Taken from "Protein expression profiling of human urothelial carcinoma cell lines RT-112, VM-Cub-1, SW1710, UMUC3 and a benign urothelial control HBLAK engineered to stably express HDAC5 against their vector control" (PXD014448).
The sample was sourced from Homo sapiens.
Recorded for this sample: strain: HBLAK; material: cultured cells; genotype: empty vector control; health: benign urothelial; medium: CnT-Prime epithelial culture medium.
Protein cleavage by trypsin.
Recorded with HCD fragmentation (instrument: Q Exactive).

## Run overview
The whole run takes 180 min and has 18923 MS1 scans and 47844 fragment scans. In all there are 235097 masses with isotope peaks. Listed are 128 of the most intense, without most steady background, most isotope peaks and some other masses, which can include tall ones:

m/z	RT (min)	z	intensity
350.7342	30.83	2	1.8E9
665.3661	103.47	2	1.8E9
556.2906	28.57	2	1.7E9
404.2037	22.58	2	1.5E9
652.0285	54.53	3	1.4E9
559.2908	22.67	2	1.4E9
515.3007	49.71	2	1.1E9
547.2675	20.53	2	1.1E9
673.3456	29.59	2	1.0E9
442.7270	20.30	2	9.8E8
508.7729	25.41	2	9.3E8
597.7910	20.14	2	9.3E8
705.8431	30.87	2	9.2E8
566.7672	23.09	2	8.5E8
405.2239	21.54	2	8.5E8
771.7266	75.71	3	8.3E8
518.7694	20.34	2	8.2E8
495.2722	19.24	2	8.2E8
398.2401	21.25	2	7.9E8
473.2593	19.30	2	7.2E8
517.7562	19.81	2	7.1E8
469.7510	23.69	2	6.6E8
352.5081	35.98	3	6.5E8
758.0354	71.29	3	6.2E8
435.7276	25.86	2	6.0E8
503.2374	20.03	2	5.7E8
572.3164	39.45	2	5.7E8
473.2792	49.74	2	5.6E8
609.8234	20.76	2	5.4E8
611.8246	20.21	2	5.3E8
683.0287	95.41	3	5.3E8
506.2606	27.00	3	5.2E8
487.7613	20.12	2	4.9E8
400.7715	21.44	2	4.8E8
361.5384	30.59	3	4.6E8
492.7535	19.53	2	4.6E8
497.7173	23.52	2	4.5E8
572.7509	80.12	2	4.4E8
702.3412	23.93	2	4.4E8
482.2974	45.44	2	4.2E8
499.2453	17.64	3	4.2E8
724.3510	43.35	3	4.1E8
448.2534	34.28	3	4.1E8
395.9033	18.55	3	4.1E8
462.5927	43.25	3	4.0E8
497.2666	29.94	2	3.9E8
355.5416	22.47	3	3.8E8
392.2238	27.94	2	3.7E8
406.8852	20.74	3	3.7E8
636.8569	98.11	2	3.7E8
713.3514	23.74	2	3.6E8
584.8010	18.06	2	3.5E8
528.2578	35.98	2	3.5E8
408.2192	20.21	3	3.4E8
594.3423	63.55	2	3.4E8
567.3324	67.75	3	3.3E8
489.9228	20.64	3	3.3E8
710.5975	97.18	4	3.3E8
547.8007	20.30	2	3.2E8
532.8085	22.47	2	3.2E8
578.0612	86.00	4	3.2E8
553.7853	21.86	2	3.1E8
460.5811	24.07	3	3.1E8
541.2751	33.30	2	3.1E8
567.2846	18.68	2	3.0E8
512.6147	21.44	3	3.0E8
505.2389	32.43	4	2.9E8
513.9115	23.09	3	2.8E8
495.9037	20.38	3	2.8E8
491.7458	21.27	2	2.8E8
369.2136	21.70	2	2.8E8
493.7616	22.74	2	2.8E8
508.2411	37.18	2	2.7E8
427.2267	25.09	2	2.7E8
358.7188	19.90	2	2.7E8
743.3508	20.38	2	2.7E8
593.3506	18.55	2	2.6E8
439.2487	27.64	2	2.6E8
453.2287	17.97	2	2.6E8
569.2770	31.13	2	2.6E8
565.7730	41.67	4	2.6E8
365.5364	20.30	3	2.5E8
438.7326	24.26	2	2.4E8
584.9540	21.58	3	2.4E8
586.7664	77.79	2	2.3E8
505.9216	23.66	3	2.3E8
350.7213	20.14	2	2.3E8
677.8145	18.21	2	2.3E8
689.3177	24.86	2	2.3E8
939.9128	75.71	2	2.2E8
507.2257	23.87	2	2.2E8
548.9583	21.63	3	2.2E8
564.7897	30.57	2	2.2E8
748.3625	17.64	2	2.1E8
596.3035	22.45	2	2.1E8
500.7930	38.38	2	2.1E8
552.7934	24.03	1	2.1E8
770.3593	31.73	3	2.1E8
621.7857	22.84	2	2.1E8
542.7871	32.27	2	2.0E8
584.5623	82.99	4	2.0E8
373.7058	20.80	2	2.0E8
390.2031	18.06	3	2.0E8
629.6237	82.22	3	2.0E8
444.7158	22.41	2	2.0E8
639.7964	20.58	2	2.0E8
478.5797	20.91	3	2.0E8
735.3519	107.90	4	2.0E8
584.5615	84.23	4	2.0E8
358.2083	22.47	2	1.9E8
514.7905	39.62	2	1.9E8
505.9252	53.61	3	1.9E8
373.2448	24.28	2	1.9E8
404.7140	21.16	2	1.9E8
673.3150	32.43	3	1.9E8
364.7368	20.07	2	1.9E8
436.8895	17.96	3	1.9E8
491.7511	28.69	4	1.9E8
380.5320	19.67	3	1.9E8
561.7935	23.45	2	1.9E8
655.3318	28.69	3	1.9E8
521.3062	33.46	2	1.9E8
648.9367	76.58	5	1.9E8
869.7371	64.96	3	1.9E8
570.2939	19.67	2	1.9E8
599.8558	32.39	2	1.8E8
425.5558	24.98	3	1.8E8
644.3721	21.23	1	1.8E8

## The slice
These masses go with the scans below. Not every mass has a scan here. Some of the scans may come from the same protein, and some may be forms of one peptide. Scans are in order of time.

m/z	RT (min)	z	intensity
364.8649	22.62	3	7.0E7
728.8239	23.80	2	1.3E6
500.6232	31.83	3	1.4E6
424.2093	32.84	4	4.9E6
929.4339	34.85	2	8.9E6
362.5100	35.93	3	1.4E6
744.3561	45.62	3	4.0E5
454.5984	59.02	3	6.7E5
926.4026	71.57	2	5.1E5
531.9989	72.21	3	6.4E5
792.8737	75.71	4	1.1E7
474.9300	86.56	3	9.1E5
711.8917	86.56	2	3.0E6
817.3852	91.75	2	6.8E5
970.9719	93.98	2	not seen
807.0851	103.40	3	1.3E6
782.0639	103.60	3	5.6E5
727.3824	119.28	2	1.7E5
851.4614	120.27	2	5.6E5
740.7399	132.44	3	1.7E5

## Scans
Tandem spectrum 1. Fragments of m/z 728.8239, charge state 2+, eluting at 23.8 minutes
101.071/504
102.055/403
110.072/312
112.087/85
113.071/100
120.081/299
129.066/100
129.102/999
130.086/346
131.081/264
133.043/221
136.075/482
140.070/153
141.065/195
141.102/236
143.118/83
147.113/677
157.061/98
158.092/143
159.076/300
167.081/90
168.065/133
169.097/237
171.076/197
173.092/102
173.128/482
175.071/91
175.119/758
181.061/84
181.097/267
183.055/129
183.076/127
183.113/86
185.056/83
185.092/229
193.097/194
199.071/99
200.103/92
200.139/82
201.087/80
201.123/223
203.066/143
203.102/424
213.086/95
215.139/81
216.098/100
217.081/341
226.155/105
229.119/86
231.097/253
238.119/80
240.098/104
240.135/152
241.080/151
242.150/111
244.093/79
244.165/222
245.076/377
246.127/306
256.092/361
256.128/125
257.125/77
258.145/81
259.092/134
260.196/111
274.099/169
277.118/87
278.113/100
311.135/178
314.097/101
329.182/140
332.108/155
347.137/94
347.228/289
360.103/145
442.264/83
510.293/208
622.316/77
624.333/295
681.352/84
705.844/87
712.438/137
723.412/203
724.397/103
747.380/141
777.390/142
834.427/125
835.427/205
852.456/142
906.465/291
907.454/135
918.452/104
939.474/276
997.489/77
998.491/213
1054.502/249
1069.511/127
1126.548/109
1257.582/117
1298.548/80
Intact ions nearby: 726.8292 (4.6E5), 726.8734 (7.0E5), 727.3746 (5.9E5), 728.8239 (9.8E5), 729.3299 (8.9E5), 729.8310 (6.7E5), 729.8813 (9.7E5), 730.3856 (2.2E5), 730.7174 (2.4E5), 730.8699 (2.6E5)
Ion assignments: 147.113 = y_1, 260.196 = y_2, 347.228 = y_3, 510.293 = y_4, 624.333 = y_5, 723.412 = y_6, 939.474 = y_8, 1054.502 = y_9, 159.076 = b_2, 274.099 = b_3, 129.102 = y_1-H2O, 130.086 = y_1-NH3, 834.427 = y_7-H2O, 835.427 = y_7-NH3, 141.065 = b_2-H2O, 256.092 = b_3-H2O, 131.081 = a_2, 314.097 = internal-SDE-H2O, 332.108 = internal-SDE, 360.103 = internal-DED, 102.055 = imm(E), 136.075 = imm(Y)
Plausible peptides: {"ASDEDSEVNYSIK": "near certain, 99%"}
Protein: Protocadherin Fat 2 (FAT2, Q9NYQ8)

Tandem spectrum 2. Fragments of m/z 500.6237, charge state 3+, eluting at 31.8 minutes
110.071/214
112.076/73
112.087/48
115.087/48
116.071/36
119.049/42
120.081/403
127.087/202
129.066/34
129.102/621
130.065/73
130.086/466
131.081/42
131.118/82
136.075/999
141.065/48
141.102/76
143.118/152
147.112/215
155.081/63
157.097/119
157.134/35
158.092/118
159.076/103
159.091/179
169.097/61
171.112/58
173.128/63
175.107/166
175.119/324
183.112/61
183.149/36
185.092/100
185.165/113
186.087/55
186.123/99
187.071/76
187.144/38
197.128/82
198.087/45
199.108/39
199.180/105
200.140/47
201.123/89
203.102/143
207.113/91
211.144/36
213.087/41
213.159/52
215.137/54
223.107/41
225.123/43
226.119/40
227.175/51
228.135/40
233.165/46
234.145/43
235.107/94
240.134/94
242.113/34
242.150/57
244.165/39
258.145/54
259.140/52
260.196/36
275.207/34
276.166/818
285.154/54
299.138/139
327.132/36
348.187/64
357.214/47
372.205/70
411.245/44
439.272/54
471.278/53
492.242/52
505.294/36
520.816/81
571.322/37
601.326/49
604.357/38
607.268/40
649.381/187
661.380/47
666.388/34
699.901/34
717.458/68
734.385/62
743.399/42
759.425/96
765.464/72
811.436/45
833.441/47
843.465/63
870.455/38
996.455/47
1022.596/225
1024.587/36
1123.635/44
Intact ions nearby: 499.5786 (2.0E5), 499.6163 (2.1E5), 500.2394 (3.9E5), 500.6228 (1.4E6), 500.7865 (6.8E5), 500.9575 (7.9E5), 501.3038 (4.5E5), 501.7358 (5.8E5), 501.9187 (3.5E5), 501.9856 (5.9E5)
Ion assignments: 175.119 = y_1, 276.166 = y_2, 601.326 = y_5, 471.278 = y_8(2+), 520.816 = y_9(2+), 649.381 = y_12(2+), 699.901 = y_13(2+), 203.102 = b_2, 158.092 = y_1-NH3, 259.140 = y_2-NH3, 811.436 = y_7-NH3, 1022.596 = y_9-H2O, 185.092 = b_2-H2O, 242.113 = b_3-H2O, 175.107 = a_2, 240.134 = internal-GSI-H2O, 258.145 = internal-GSI, 357.214 = internal-GSIV, 112.087 = imm(R-NH3)
Plausible peptides: {"TTGSIVIARPLDTR": "near certain, 99%"}
Protein: Protocadherin Fat 2 (FAT2, Q9NYQ8)

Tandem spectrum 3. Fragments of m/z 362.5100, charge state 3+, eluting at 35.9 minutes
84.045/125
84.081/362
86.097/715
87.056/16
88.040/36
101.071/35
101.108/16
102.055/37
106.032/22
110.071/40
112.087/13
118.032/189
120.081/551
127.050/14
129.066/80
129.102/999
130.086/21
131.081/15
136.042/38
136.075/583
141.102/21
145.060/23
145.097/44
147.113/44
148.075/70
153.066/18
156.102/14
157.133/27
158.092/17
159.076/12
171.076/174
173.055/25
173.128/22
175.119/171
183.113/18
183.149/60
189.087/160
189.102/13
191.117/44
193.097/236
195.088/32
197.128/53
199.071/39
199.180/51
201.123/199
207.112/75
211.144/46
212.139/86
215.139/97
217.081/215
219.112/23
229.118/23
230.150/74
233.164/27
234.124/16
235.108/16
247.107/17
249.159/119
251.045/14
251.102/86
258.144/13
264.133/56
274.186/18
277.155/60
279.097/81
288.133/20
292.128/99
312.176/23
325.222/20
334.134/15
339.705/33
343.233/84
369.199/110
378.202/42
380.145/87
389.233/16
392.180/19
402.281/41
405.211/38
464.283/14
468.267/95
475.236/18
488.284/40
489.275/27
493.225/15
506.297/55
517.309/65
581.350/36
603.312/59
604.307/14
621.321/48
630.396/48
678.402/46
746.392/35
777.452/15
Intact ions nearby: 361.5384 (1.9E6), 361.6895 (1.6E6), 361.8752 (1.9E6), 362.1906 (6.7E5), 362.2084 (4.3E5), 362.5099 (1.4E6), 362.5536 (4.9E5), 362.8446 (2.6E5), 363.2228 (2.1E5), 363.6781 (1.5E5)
Ion assignments: 175.119 = y_1, 312.176 = y_2, 369.199 = y_3, 201.123 = b_2, 158.092 = y_1-NH3, 183.113 = b_2-H2O, 173.128 = a_2, 84.045 = imm(E-H2O), 86.097 = imm(L/I), 102.055 = imm(E), 110.071 = imm(H), 112.087 = imm(R-NH3), 136.075 = imm(Y)
Plausible peptides: {"SIYHSEGHR": "very likely, 85%"}
Protein: Mitochondrial glycine transporter (SLC25A38, Q96DW6)

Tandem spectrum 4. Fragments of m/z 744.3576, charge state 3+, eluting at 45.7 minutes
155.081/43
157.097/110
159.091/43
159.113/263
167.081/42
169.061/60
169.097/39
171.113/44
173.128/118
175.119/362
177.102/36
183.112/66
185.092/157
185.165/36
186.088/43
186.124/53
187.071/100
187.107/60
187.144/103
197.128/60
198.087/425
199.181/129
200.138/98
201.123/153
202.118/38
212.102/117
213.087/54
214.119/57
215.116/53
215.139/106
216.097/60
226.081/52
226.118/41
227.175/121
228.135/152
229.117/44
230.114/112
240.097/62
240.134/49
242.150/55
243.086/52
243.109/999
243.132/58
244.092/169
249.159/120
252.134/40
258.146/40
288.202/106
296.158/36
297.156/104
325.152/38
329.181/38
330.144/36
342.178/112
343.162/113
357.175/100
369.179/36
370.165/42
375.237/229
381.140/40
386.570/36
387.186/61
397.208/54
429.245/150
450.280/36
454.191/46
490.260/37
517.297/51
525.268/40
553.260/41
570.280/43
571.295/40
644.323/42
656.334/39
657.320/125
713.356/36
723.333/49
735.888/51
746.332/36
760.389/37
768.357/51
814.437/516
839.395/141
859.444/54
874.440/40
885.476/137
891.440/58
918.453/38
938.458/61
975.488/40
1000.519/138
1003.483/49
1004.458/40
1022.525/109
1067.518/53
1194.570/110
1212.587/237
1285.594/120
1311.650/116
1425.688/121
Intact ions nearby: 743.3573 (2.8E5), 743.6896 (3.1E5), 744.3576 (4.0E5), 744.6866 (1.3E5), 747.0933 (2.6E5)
Ion assignments: nothing assigned
Plausible peptides: no confident match

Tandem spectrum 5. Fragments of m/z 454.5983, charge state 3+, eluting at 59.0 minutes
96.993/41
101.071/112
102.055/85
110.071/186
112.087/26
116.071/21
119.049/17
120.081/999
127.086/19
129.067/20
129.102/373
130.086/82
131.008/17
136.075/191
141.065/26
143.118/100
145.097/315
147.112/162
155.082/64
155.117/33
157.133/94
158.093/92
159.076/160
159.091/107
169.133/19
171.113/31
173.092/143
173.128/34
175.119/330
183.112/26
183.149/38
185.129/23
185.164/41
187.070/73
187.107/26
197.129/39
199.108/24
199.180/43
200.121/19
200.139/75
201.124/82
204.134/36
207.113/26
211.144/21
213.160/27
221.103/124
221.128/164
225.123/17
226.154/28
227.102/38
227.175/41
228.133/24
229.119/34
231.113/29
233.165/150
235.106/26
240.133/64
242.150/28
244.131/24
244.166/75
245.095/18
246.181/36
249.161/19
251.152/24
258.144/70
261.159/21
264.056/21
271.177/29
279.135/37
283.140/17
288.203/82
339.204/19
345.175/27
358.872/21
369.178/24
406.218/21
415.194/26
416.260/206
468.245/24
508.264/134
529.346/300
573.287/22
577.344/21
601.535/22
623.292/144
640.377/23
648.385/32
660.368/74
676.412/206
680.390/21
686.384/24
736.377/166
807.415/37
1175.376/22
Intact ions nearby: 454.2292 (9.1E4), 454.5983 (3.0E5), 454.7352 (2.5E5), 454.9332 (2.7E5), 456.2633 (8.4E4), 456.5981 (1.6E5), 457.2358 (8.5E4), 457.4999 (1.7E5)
Ion assignments: 175.119 = y_1, 288.203 = y_2, 416.260 = y_3, 529.346 = y_4, 676.412 = y_5, 258.144 = b_2, 573.287 = b_5, 158.093 = y_1-NH3, 271.177 = y_2-NH3, 200.121 = y_3-NH3(2+), 240.133 = b_2-H2O, 369.178 = b_3-H2O, 468.245 = b_4-H2O, 102.055 = a_1, 101.071 = imm(Q), 112.087 = imm(R-NH3), 120.081 = imm(F)
Plausible peptides: {"EKEVSIFLQLR": "near certain, 99%"}
Protein: Protocadherin Fat 2 (FAT2, Q9NYQ8)
Likely interfering peptide: TALDFWR (2+), giving 173.092 = b_2, 508.264 = y_3, 623.292 = y_4, 736.377 = y_5, 807.415 = y_6

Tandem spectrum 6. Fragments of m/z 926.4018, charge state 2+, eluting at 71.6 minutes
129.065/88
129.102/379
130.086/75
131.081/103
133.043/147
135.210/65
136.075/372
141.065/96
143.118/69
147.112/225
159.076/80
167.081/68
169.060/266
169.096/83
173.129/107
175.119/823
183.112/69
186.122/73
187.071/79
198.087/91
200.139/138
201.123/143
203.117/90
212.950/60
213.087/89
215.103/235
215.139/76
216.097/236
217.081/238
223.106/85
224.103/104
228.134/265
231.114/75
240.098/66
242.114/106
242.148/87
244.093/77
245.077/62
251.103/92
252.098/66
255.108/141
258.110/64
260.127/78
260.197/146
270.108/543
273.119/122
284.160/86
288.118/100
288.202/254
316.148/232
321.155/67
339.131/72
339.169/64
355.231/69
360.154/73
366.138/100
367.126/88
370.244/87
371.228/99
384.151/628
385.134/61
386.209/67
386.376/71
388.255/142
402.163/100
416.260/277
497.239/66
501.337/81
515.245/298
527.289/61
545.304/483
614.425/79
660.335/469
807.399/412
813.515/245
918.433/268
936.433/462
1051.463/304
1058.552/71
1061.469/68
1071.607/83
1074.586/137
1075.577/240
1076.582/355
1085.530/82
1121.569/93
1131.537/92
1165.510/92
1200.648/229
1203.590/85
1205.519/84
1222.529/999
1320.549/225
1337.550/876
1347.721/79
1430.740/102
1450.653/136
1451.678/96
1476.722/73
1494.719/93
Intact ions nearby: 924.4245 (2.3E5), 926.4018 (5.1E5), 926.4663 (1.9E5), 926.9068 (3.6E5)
Ion assignments: 175.119 = y_1, 288.202 = y_2, 416.260 = y_3, 545.304 = y_4, 660.335 = y_5, 807.399 = y_6, 936.433 = y_7, 1051.463 = y_8, 1165.510 = y_9, 1222.529 = y_10, 1337.550 = y_11, 1450.653 = y_12, 187.071 = b_2, 288.118 = b_3, 402.163 = b_4, 515.245 = b_5, 527.289 = y_4-H2O, 918.433 = y_7-H2O, 1205.519 = y_10-NH3, 169.060 = b_2-H2O, 270.108 = b_3-H2O, 384.151 = b_4-H2O, 385.134 = b_4-NH3, 497.239 = b_5-H2O, 159.076 = a_2, 260.127 = a_3, 198.087 = internal-TN-H2O, 200.139 = internal-NL-CO, 216.097 = internal-TN, 217.081 = internal-DE-CO, 228.134 = internal-NL, 240.098 = internal-EQ-H2O, 242.148 = internal-QL, 245.077 = internal-DE, 255.108 = internal-GTN-H2O, 258.110 = internal-EQ, 273.119 = internal-GTN
Plausible peptides: {"[Acetyl]-SGTNLDGNDEFDEQLR": "near certain, 99%"}
Protein: 17S U2 SnRNP complex component HTATSF1 (HTATSF1, O43719)

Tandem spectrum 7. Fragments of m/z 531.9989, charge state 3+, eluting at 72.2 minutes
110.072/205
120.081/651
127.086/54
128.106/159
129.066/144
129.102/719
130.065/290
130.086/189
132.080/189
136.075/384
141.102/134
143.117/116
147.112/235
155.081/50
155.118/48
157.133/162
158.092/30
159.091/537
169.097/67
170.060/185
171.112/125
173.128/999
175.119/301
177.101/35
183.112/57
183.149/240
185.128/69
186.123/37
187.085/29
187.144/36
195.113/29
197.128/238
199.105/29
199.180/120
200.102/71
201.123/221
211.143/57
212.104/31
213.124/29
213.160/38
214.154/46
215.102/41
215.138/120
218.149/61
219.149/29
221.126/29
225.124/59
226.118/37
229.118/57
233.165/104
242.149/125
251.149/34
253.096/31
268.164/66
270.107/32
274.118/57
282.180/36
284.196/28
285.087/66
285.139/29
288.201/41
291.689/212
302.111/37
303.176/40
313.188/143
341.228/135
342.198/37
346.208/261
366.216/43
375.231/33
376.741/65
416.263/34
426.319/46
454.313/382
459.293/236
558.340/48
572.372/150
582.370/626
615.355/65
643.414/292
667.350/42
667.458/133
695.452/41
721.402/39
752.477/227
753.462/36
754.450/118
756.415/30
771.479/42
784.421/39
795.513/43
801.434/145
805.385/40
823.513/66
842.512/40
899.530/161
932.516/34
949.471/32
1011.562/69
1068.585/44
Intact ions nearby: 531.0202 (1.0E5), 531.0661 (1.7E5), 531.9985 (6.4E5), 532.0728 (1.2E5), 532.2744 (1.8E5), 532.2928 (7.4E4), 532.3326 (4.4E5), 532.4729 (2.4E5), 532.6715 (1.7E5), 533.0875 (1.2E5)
Ion assignments: 147.112 = y_1, 218.149 = y_2, 346.208 = y_4, 459.293 = y_5, 572.372 = y_6, 643.414 = y_7, 771.479 = y_8, 842.512 = y_9, 899.530 = y_10, 341.228 = b_3, 454.313 = b_4, 582.370 = b_5, 291.689 = b_5(2+), 695.452 = b_6, 752.477 = b_7, 376.741 = b_7(2+), 823.513 = b_8, 129.102 = y_1-H2O, 130.086 = y_1-NH3, 201.123 = y_2-NH3, 754.450 = y_8-NH3, 127.086 = b_2-NH3(2+), 219.149 = b_4-NH3(2+), 426.319 = a_4, 667.458 = a_6, 795.513 = a_8, 200.102 = internal-GAA, 242.149 = internal-LGA, 284.196 = internal-LLG, 313.188 = internal-AIQ
Plausible peptides: {"RLAIQLGAQALLGAAK": "near certain, 99%"}
Protein: Pyrroline-5-carboxylate reductase 2 (PYCR2, Q96C36)

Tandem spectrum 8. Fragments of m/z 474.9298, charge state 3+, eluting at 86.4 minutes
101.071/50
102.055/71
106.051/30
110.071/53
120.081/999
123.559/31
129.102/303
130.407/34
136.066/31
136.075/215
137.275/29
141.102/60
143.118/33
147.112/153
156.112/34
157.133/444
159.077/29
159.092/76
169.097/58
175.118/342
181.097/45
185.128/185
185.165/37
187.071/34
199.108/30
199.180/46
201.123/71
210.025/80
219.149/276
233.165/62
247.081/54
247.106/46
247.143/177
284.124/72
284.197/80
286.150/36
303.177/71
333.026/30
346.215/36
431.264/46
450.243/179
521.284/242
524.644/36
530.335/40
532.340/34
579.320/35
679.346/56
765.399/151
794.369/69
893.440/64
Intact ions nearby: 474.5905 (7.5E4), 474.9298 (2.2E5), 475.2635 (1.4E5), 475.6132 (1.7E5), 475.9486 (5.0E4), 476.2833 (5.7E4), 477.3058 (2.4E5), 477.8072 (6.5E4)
Ion assignments: 175.118 = y_1, 303.177 = y_2, 450.243 = y_3, 521.284 = y_4, 679.346 = y_6, 794.369 = y_7, 893.440 = y_8, 185.128 = b_2, 284.197 = b_3, 431.264 = b_4, 530.335 = b_5, 286.150 = y_2-NH3, 157.133 = a_2, 159.077 = internal-SA, 219.149 = internal-VF-CO, 247.143 = internal-VF, 101.071 = imm(Q), 120.081 = imm(F)
Plausible peptides: {"AIVFVVDSAAFQR": "near certain, 99%"}
Protein: Signal recognition particle receptor subunit beta (SRPRB, Q9Y5M8)

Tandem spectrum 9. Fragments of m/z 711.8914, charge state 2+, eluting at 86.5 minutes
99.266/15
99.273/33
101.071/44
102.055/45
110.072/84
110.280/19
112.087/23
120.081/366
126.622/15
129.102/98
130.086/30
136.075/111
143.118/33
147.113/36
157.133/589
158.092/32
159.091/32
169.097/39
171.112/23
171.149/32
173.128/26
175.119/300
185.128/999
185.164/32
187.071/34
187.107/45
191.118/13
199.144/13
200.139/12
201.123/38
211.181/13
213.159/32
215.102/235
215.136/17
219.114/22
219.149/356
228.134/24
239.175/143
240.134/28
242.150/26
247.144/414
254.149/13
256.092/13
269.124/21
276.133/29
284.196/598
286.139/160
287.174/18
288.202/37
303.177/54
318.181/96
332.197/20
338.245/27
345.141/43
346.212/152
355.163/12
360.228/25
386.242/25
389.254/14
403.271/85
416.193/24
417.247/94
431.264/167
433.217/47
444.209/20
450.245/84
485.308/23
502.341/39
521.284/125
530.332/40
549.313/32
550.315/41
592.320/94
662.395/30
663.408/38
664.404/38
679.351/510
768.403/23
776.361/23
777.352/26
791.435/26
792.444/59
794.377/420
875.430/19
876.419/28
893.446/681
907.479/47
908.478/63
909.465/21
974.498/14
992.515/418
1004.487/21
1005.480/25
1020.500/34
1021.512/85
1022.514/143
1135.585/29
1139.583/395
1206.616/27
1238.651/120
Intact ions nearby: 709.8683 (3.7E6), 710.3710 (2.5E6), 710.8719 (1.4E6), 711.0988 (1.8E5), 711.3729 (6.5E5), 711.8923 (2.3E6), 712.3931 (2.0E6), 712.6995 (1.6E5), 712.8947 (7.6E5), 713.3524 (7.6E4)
The same neutral mass as scan 8, in a different charge state and at about the same time. Shared peaks include scan 8's b_5, y_1, y_2, y_3, y_4, y_6, y_7 and y_8.
Ion assignments: 175.119 = y_1, 303.177 = y_2, 450.245 = y_3, 521.284 = y_4, 592.320 = y_5, 679.351 = y_6, 794.377 = y_7, 893.446 = y_8, 992.515 = y_9, 1139.583 = y_10, 1238.651 = y_11, 185.128 = b_2, 284.196 = b_3, 431.264 = b_4, 530.332 = b_5, 158.092 = y_1-NH3, 433.217 = y_3-NH3, 776.361 = y_7-H2O, 777.352 = y_7-NH3, 875.430 = y_8-H2O, 876.419 = y_8-NH3, 974.498 = y_9-H2O, 157.133 = a_2, 403.271 = a_4, 502.341 = a_5, 171.149 = internal-VV-CO, 185.164 = internal-IV-CO, 187.107 = internal-VD-CO, 191.118 = internal-AF-CO, 199.144 = internal-VV, 213.159 = internal-IV, 215.102 = internal-VD, 219.114 = internal-AF, 219.149 = internal-VF-CO, 247.144 = internal-VF, 276.133 = internal-FQ, 345.141 = internal-DSAA, 346.212 = internal-VFV, 360.228 = internal-IVF, 101.071 = imm(Q), 112.087 = imm(R-NH3), 120.081 = imm(F)
Plausible peptides: {"AIVFVVDSAAFQR": "near certain, 99%"}
Protein: Signal recognition particle receptor subunit beta (SRPRB, Q9Y5M8)

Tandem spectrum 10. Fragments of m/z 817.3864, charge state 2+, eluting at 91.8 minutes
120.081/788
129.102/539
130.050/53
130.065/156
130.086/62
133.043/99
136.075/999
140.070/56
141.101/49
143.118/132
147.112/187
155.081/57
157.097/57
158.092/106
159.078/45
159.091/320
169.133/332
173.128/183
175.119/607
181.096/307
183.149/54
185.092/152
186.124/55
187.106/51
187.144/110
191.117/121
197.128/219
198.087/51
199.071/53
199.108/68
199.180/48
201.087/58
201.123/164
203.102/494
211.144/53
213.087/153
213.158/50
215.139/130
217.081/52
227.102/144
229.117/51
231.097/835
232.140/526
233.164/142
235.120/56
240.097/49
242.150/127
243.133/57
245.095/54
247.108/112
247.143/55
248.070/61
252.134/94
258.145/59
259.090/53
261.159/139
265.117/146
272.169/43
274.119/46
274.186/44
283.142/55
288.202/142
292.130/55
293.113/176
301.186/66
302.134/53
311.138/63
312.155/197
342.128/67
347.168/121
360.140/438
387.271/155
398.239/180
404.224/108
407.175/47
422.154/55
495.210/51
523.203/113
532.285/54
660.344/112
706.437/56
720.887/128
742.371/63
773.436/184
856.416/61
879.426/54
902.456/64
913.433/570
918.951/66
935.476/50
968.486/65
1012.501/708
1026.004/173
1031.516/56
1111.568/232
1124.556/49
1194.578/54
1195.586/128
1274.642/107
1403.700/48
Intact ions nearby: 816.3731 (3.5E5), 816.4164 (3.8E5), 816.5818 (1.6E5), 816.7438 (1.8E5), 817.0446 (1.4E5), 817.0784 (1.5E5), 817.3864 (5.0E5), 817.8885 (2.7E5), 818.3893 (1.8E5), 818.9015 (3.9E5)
Ion assignments: 175.119 = y_1, 288.202 = y_2, 742.371 = y_5, 856.416 = y_6, 913.433 = y_7, 1012.501 = y_8, 1111.568 = y_9, 1274.642 = y_10, 231.097 = b_2, 360.140 = b_3, 523.203 = b_4, 158.092 = y_1-NH3, 213.087 = b_2-H2O, 342.128 = b_3-H2O, 203.102 = a_2, 495.210 = a_4, 129.102 = internal-VG-CO, 157.097 = internal-VG, 233.164 = internal-FL-CO, 259.090 = internal-EE, 261.159 = internal-FL, 265.117 = internal-EY-CO, 293.113 = internal-EY, 422.154 = internal-EEY, 120.081 = imm(F), 133.043 = imm(C(cam)), 136.075 = imm(Y)
Plausible peptides: {"TEEYVVGNFC[Carbamidomethyl]FLR": "near certain, 99%"}
Protein: Protocadherin Fat 2 (FAT2, Q9NYQ8)

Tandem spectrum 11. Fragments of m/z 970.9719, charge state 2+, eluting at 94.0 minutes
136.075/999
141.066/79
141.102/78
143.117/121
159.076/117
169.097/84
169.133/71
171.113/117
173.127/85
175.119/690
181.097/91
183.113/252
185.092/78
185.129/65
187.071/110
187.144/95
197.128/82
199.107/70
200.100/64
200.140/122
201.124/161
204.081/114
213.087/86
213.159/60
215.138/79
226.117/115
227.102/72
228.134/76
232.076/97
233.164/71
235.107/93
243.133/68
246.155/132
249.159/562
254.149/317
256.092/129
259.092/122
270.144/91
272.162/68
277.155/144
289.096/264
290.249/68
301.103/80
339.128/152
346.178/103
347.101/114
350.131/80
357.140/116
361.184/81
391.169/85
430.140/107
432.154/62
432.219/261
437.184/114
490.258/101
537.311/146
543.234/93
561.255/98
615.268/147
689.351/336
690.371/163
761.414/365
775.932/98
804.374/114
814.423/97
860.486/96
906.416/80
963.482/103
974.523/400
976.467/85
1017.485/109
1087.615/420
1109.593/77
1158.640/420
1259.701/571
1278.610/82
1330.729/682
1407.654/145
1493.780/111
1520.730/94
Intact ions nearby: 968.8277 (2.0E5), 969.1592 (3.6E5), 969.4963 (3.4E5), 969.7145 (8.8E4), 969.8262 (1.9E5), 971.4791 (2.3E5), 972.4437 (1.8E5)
Ion assignments: 175.119 = y_1, 490.258 = y_4, 690.371 = y_6, 761.414 = y_7, 860.486 = y_8, 974.523 = y_9, 1087.615 = y_10, 1158.640 = y_11, 1259.701 = y_12, 1330.729 = y_13, 1493.780 = y_14, 187.071 = b_2, 347.101 = b_3, 430.140 = b_4-H2O, 1520.730 = b_15-H2O, 159.076 = a_2, 143.117 = internal-VA-CO, 171.113 = internal-VA, 173.127 = internal-SL-CO, 183.113 = internal-SL-H2O, 185.129 = internal-AL, 200.140 = internal-LN-CO, 201.124 = internal-SL, 204.081 = internal-AC[Carbamidomethyl]-CO, 228.134 = internal-LN, 232.076 = internal-AC[Carbamidomethyl], 235.107 = internal-YA, 136.075 = imm(Y)
Plausible peptides: {"DAC[Carbamidomethyl]TYATALNVASLSVER": "near certain, 99%"}
Protein: Neurotensin receptor type 1 (NTSR1, P30989)

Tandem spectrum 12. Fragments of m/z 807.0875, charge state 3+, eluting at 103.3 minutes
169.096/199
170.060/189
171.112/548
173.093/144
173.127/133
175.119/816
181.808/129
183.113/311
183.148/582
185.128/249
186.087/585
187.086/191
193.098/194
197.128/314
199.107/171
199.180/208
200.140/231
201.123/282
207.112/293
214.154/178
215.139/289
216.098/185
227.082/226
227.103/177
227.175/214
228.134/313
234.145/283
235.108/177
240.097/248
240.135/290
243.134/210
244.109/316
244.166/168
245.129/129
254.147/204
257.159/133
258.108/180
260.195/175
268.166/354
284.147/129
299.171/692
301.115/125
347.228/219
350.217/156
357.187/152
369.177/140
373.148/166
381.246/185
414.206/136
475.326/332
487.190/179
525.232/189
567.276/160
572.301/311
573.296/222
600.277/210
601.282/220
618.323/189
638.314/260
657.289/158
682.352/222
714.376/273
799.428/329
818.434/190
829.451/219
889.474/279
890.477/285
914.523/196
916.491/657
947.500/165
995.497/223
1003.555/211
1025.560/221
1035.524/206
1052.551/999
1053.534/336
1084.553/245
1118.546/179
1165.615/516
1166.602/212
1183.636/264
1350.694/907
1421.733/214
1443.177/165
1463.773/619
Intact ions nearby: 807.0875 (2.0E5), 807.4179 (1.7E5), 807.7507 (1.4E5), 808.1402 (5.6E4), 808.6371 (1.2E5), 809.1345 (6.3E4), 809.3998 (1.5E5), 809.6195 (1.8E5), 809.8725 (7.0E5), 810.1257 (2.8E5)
Ion assignments: 234.145 = y_2, 347.228 = y_3, 475.326 = y_4, 818.434 = y_7, 889.474 = y_8, 1052.551 = y_9, 1165.615 = y_10, 1350.694 = y_12, 1463.773 = y_13, 171.112 = b_2, 357.187 = b_3, 414.206 = b_4, 600.277 = b_6, 657.289 = b_7, 1035.524 = y_9-NH3, 1084.553 = b_20-H2O(2+), 299.171 = internal-LGQ, 301.115 = internal-GGEG, 373.148 = internal-EGW, 890.477 = y_8 M+1
Plausible peptides: {"GLWGGEGWILGQIYANNDKLSK": "near certain, 99%"}
Protein: Large ribosomal subunit protein bL28m (MRPL28, Q13084)

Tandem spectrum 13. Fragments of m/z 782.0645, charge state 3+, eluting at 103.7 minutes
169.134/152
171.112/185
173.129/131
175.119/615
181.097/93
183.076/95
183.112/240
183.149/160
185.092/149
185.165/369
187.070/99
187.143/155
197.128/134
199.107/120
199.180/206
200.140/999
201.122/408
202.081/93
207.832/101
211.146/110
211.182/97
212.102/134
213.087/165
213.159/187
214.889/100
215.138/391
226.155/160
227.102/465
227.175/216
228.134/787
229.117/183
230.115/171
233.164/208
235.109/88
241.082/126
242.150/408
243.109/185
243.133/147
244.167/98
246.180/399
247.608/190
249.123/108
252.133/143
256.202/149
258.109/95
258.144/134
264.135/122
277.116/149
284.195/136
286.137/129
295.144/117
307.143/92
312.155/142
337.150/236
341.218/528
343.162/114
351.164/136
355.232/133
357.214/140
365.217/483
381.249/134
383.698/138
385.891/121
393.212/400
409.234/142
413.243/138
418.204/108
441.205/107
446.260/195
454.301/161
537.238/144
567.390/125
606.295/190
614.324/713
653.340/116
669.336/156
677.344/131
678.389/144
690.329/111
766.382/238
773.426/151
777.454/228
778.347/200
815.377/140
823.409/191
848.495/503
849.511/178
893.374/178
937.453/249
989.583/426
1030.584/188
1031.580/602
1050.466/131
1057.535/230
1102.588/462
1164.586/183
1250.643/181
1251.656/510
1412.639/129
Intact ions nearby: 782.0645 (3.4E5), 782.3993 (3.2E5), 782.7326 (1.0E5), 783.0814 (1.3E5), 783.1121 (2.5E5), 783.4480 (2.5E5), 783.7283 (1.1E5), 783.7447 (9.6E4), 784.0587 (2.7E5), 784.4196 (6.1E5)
Ion assignments: 175.119 = y_1, 669.336 = y_5, 766.382 = y_6, 383.698 = y_6(2+), 823.409 = y_7, 937.453 = y_8, 213.159 = b_2, 341.218 = b_3, 454.301 = b_4, 567.390 = b_5, 185.165 = a_2
Plausible peptides: {"VLQLILSDPDSPENGPPYSFR": "very likely, 90%"}
Protein: Protocadherin Fat 2 (FAT2, Q9NYQ8)

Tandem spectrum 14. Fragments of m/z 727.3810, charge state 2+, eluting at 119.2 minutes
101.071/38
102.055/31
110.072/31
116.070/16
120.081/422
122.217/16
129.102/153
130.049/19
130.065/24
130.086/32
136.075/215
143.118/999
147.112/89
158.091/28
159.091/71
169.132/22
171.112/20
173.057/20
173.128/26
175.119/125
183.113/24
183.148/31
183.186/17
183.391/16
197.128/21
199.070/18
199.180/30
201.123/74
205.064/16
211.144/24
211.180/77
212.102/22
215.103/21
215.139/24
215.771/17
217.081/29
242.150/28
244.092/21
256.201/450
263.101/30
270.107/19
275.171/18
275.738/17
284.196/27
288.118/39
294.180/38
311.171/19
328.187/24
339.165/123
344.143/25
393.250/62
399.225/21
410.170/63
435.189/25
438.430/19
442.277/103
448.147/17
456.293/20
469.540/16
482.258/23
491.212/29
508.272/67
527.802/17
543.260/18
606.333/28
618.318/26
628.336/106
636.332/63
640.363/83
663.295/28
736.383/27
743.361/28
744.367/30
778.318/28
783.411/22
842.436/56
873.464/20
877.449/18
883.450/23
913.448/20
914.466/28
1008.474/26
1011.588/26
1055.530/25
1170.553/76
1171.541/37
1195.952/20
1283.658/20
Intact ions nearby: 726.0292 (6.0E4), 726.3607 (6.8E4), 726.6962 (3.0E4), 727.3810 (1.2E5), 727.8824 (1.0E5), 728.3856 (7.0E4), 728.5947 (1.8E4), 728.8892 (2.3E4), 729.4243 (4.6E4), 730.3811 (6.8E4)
Ion assignments: 147.112 = y_1, 294.180 = y_2, 393.250 = y_3, 508.272 = y_4, 736.383 = y_6, 883.450 = y_7, 1055.530 = y_9, 1170.553 = y_10, 1283.658 = y_11, 171.112 = b_1, 284.196 = b_2, 399.225 = b_3, 129.102 = y_1-H2O, 130.086 = y_1-NH3, 482.258 = b_4-H2O, 143.118 = a_1, 256.201 = a_2, 199.070 = internal-DT-H2O, 215.103 = internal-DV, 217.081 = internal-DT, 263.101 = internal-FD, 270.107 = internal-DTA-H2O, 288.118 = internal-DTA, 328.187 = internal-LDV, 344.143 = internal-DLD, 435.189 = internal-DTAF, 491.212 = internal-FDLD, 120.081 = imm(F)
Plausible peptides: {"[Carbamidomethyl]-LLDTAFDLDVFK": "likely, 75%"}
Protein: 2-oxoglutarate dehydrogenase complex component E1 (OGDH, Q02218), if the peptide is right

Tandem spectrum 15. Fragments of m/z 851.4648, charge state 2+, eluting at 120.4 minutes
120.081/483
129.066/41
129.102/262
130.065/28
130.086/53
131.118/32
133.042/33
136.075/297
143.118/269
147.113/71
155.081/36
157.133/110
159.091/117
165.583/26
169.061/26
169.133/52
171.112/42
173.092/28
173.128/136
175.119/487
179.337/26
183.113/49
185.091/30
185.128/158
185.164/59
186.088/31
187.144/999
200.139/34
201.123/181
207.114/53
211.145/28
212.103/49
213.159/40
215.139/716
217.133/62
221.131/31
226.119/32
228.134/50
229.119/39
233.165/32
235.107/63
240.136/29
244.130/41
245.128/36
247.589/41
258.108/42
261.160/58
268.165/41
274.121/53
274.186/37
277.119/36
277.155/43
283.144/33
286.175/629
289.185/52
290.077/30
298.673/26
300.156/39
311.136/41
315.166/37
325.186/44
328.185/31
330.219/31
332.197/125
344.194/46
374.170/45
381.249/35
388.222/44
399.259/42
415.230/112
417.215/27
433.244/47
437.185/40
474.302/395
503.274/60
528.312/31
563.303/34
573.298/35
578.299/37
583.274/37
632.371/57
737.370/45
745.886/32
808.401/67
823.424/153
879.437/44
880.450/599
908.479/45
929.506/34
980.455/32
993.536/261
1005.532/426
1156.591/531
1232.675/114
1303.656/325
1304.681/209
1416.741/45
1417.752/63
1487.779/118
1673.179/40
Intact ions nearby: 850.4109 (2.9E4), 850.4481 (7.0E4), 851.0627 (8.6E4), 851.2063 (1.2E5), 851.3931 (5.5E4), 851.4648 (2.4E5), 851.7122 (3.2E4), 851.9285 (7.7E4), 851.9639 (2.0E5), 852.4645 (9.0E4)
Ion assignments: 175.119 = y_1, 274.186 = y_2, 474.302 = y_4, 823.424 = y_7, 880.450 = y_8, 993.536 = y_9, 1156.591 = y_10, 1303.656 = y_11, 1416.741 = y_12, 1487.779 = y_13, 215.139 = b_2, 286.175 = b_3, 399.259 = b_4, 268.165 = b_3-H2O, 381.249 = b_4-H2O, 528.312 = b_5-H2O, 187.144 = a_2, 143.118 = internal-LG-CO, 157.133 = internal-IA-CO, 171.112 = internal-LG, 173.128 = internal-SI-CO, 183.113 = internal-SI-H2O, 185.128 = internal-IA, 185.164 = internal-IV-CO, 201.123 = internal-SI, 207.114 = internal-SF-CO, 213.159 = internal-IV, 233.165 = internal-LF-CO, 235.107 = internal-SF, 261.160 = internal-LF, 277.155 = internal-YL, 283.144 = internal-FY-CO, 311.136 = internal-FY, 332.197 = internal-ALF, 120.081 = imm(F), 136.075 = imm(Y), 1417.752 = y_12 M+1
Plausible peptides: {"TIALFYLGSFDSIVR": "near certain, 99%"}
Protein: 3-ketodihydrosphingosine reductase (KDSR, Q06136)

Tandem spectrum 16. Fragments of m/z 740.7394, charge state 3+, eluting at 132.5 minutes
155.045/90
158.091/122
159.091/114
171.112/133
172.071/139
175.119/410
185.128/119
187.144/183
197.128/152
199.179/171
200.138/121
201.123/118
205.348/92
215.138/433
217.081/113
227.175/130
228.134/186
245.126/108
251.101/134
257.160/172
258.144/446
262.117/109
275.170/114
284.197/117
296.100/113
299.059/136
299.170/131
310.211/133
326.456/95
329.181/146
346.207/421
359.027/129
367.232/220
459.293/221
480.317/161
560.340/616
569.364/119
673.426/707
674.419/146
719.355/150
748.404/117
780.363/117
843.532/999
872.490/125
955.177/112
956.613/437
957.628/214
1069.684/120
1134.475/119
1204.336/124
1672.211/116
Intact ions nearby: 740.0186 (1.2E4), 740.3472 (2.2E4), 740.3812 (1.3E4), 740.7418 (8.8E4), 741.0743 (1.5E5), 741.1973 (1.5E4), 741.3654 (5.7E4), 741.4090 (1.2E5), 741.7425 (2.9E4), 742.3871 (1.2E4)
Ion assignments: 275.170 = y_2, 346.207 = y_3, 459.293 = y_4, 560.340 = y_5, 673.426 = y_6, 843.532 = y_8, 956.613 = y_9, 1069.684 = y_10, 172.071 = b_2, 257.160 = y_2-H2O, 258.144 = y_2-NH3, 329.181 = y_3-NH3, 155.045 = b_2-NH3, 1134.475 = b_11-NH3, 171.112 = internal-LG, 185.128 = internal-AL, 187.144 = internal-IT-CO, 197.128 = internal-IT-H2O, 199.179 = internal-LL-CO, 200.138 = internal-NI-CO, 215.138 = internal-IT, 217.081 = internal-SE, 227.175 = internal-LL, 228.134 = internal-NI, 262.117 = internal-FN, 284.197 = internal-LLG, 299.170 = internal-INA
Plausible peptides: {"GNSEGFFNINALLGIITLAQK": "very likely, 90%"}
Protein: Protocadherin Fat 2 (FAT2, Q9NYQ8)

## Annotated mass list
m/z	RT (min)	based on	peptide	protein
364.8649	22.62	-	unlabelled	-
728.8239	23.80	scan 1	ASDEDSEVNYSIK	FAT2
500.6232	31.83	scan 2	TTGSIVIARPLDTR	FAT2
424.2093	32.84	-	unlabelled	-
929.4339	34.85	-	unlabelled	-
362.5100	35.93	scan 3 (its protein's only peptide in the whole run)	SIYHSEGHR	SLC25A38 (rests on one peptide)
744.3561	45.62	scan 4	unlabelled	-
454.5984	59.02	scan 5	EKEVSIFLQLR	FAT2
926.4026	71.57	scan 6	[Acetyl]-SGTNLDGNDEFDEQLR	HTATSF1
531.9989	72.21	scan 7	RLAIQLGAQALLGAAK	PYCR2
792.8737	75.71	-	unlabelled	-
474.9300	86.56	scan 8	AIVFVVDSAAFQR	SRPRB
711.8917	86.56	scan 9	AIVFVVDSAAFQR	SRPRB
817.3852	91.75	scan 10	TEEYVVGNFC[Carbamidomethyl]FLR	FAT2
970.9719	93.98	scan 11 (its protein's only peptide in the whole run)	DAC[Carbamidomethyl]TYATALNVASLSVER	NTSR1 (rests on one peptide)
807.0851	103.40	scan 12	GLWGGEGWILGQIYANNDKLSK	MRPL28
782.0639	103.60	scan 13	VLQLILSDPDSPENGPPYSFR	FAT2
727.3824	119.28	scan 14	[Carbamidomethyl]-LLDTAFDLDVFK (uncertain)	OGDH, if the peptide is right
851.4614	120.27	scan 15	TIALFYLGSFDSIVR	KDSR
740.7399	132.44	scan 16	GNSEGFFNINALLGIITLAQK	FAT2

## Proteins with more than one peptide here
- Scans 1, 2, 5, 10, 13 and 16: 6 peptides of Protocadherin Fat 2 (FAT2, Q9NYQ8). These scans cover residues 84-96, 545-555, 1398-1411, 1597-1617, 1896-1908 and 3445-3465 of its 4349 residues.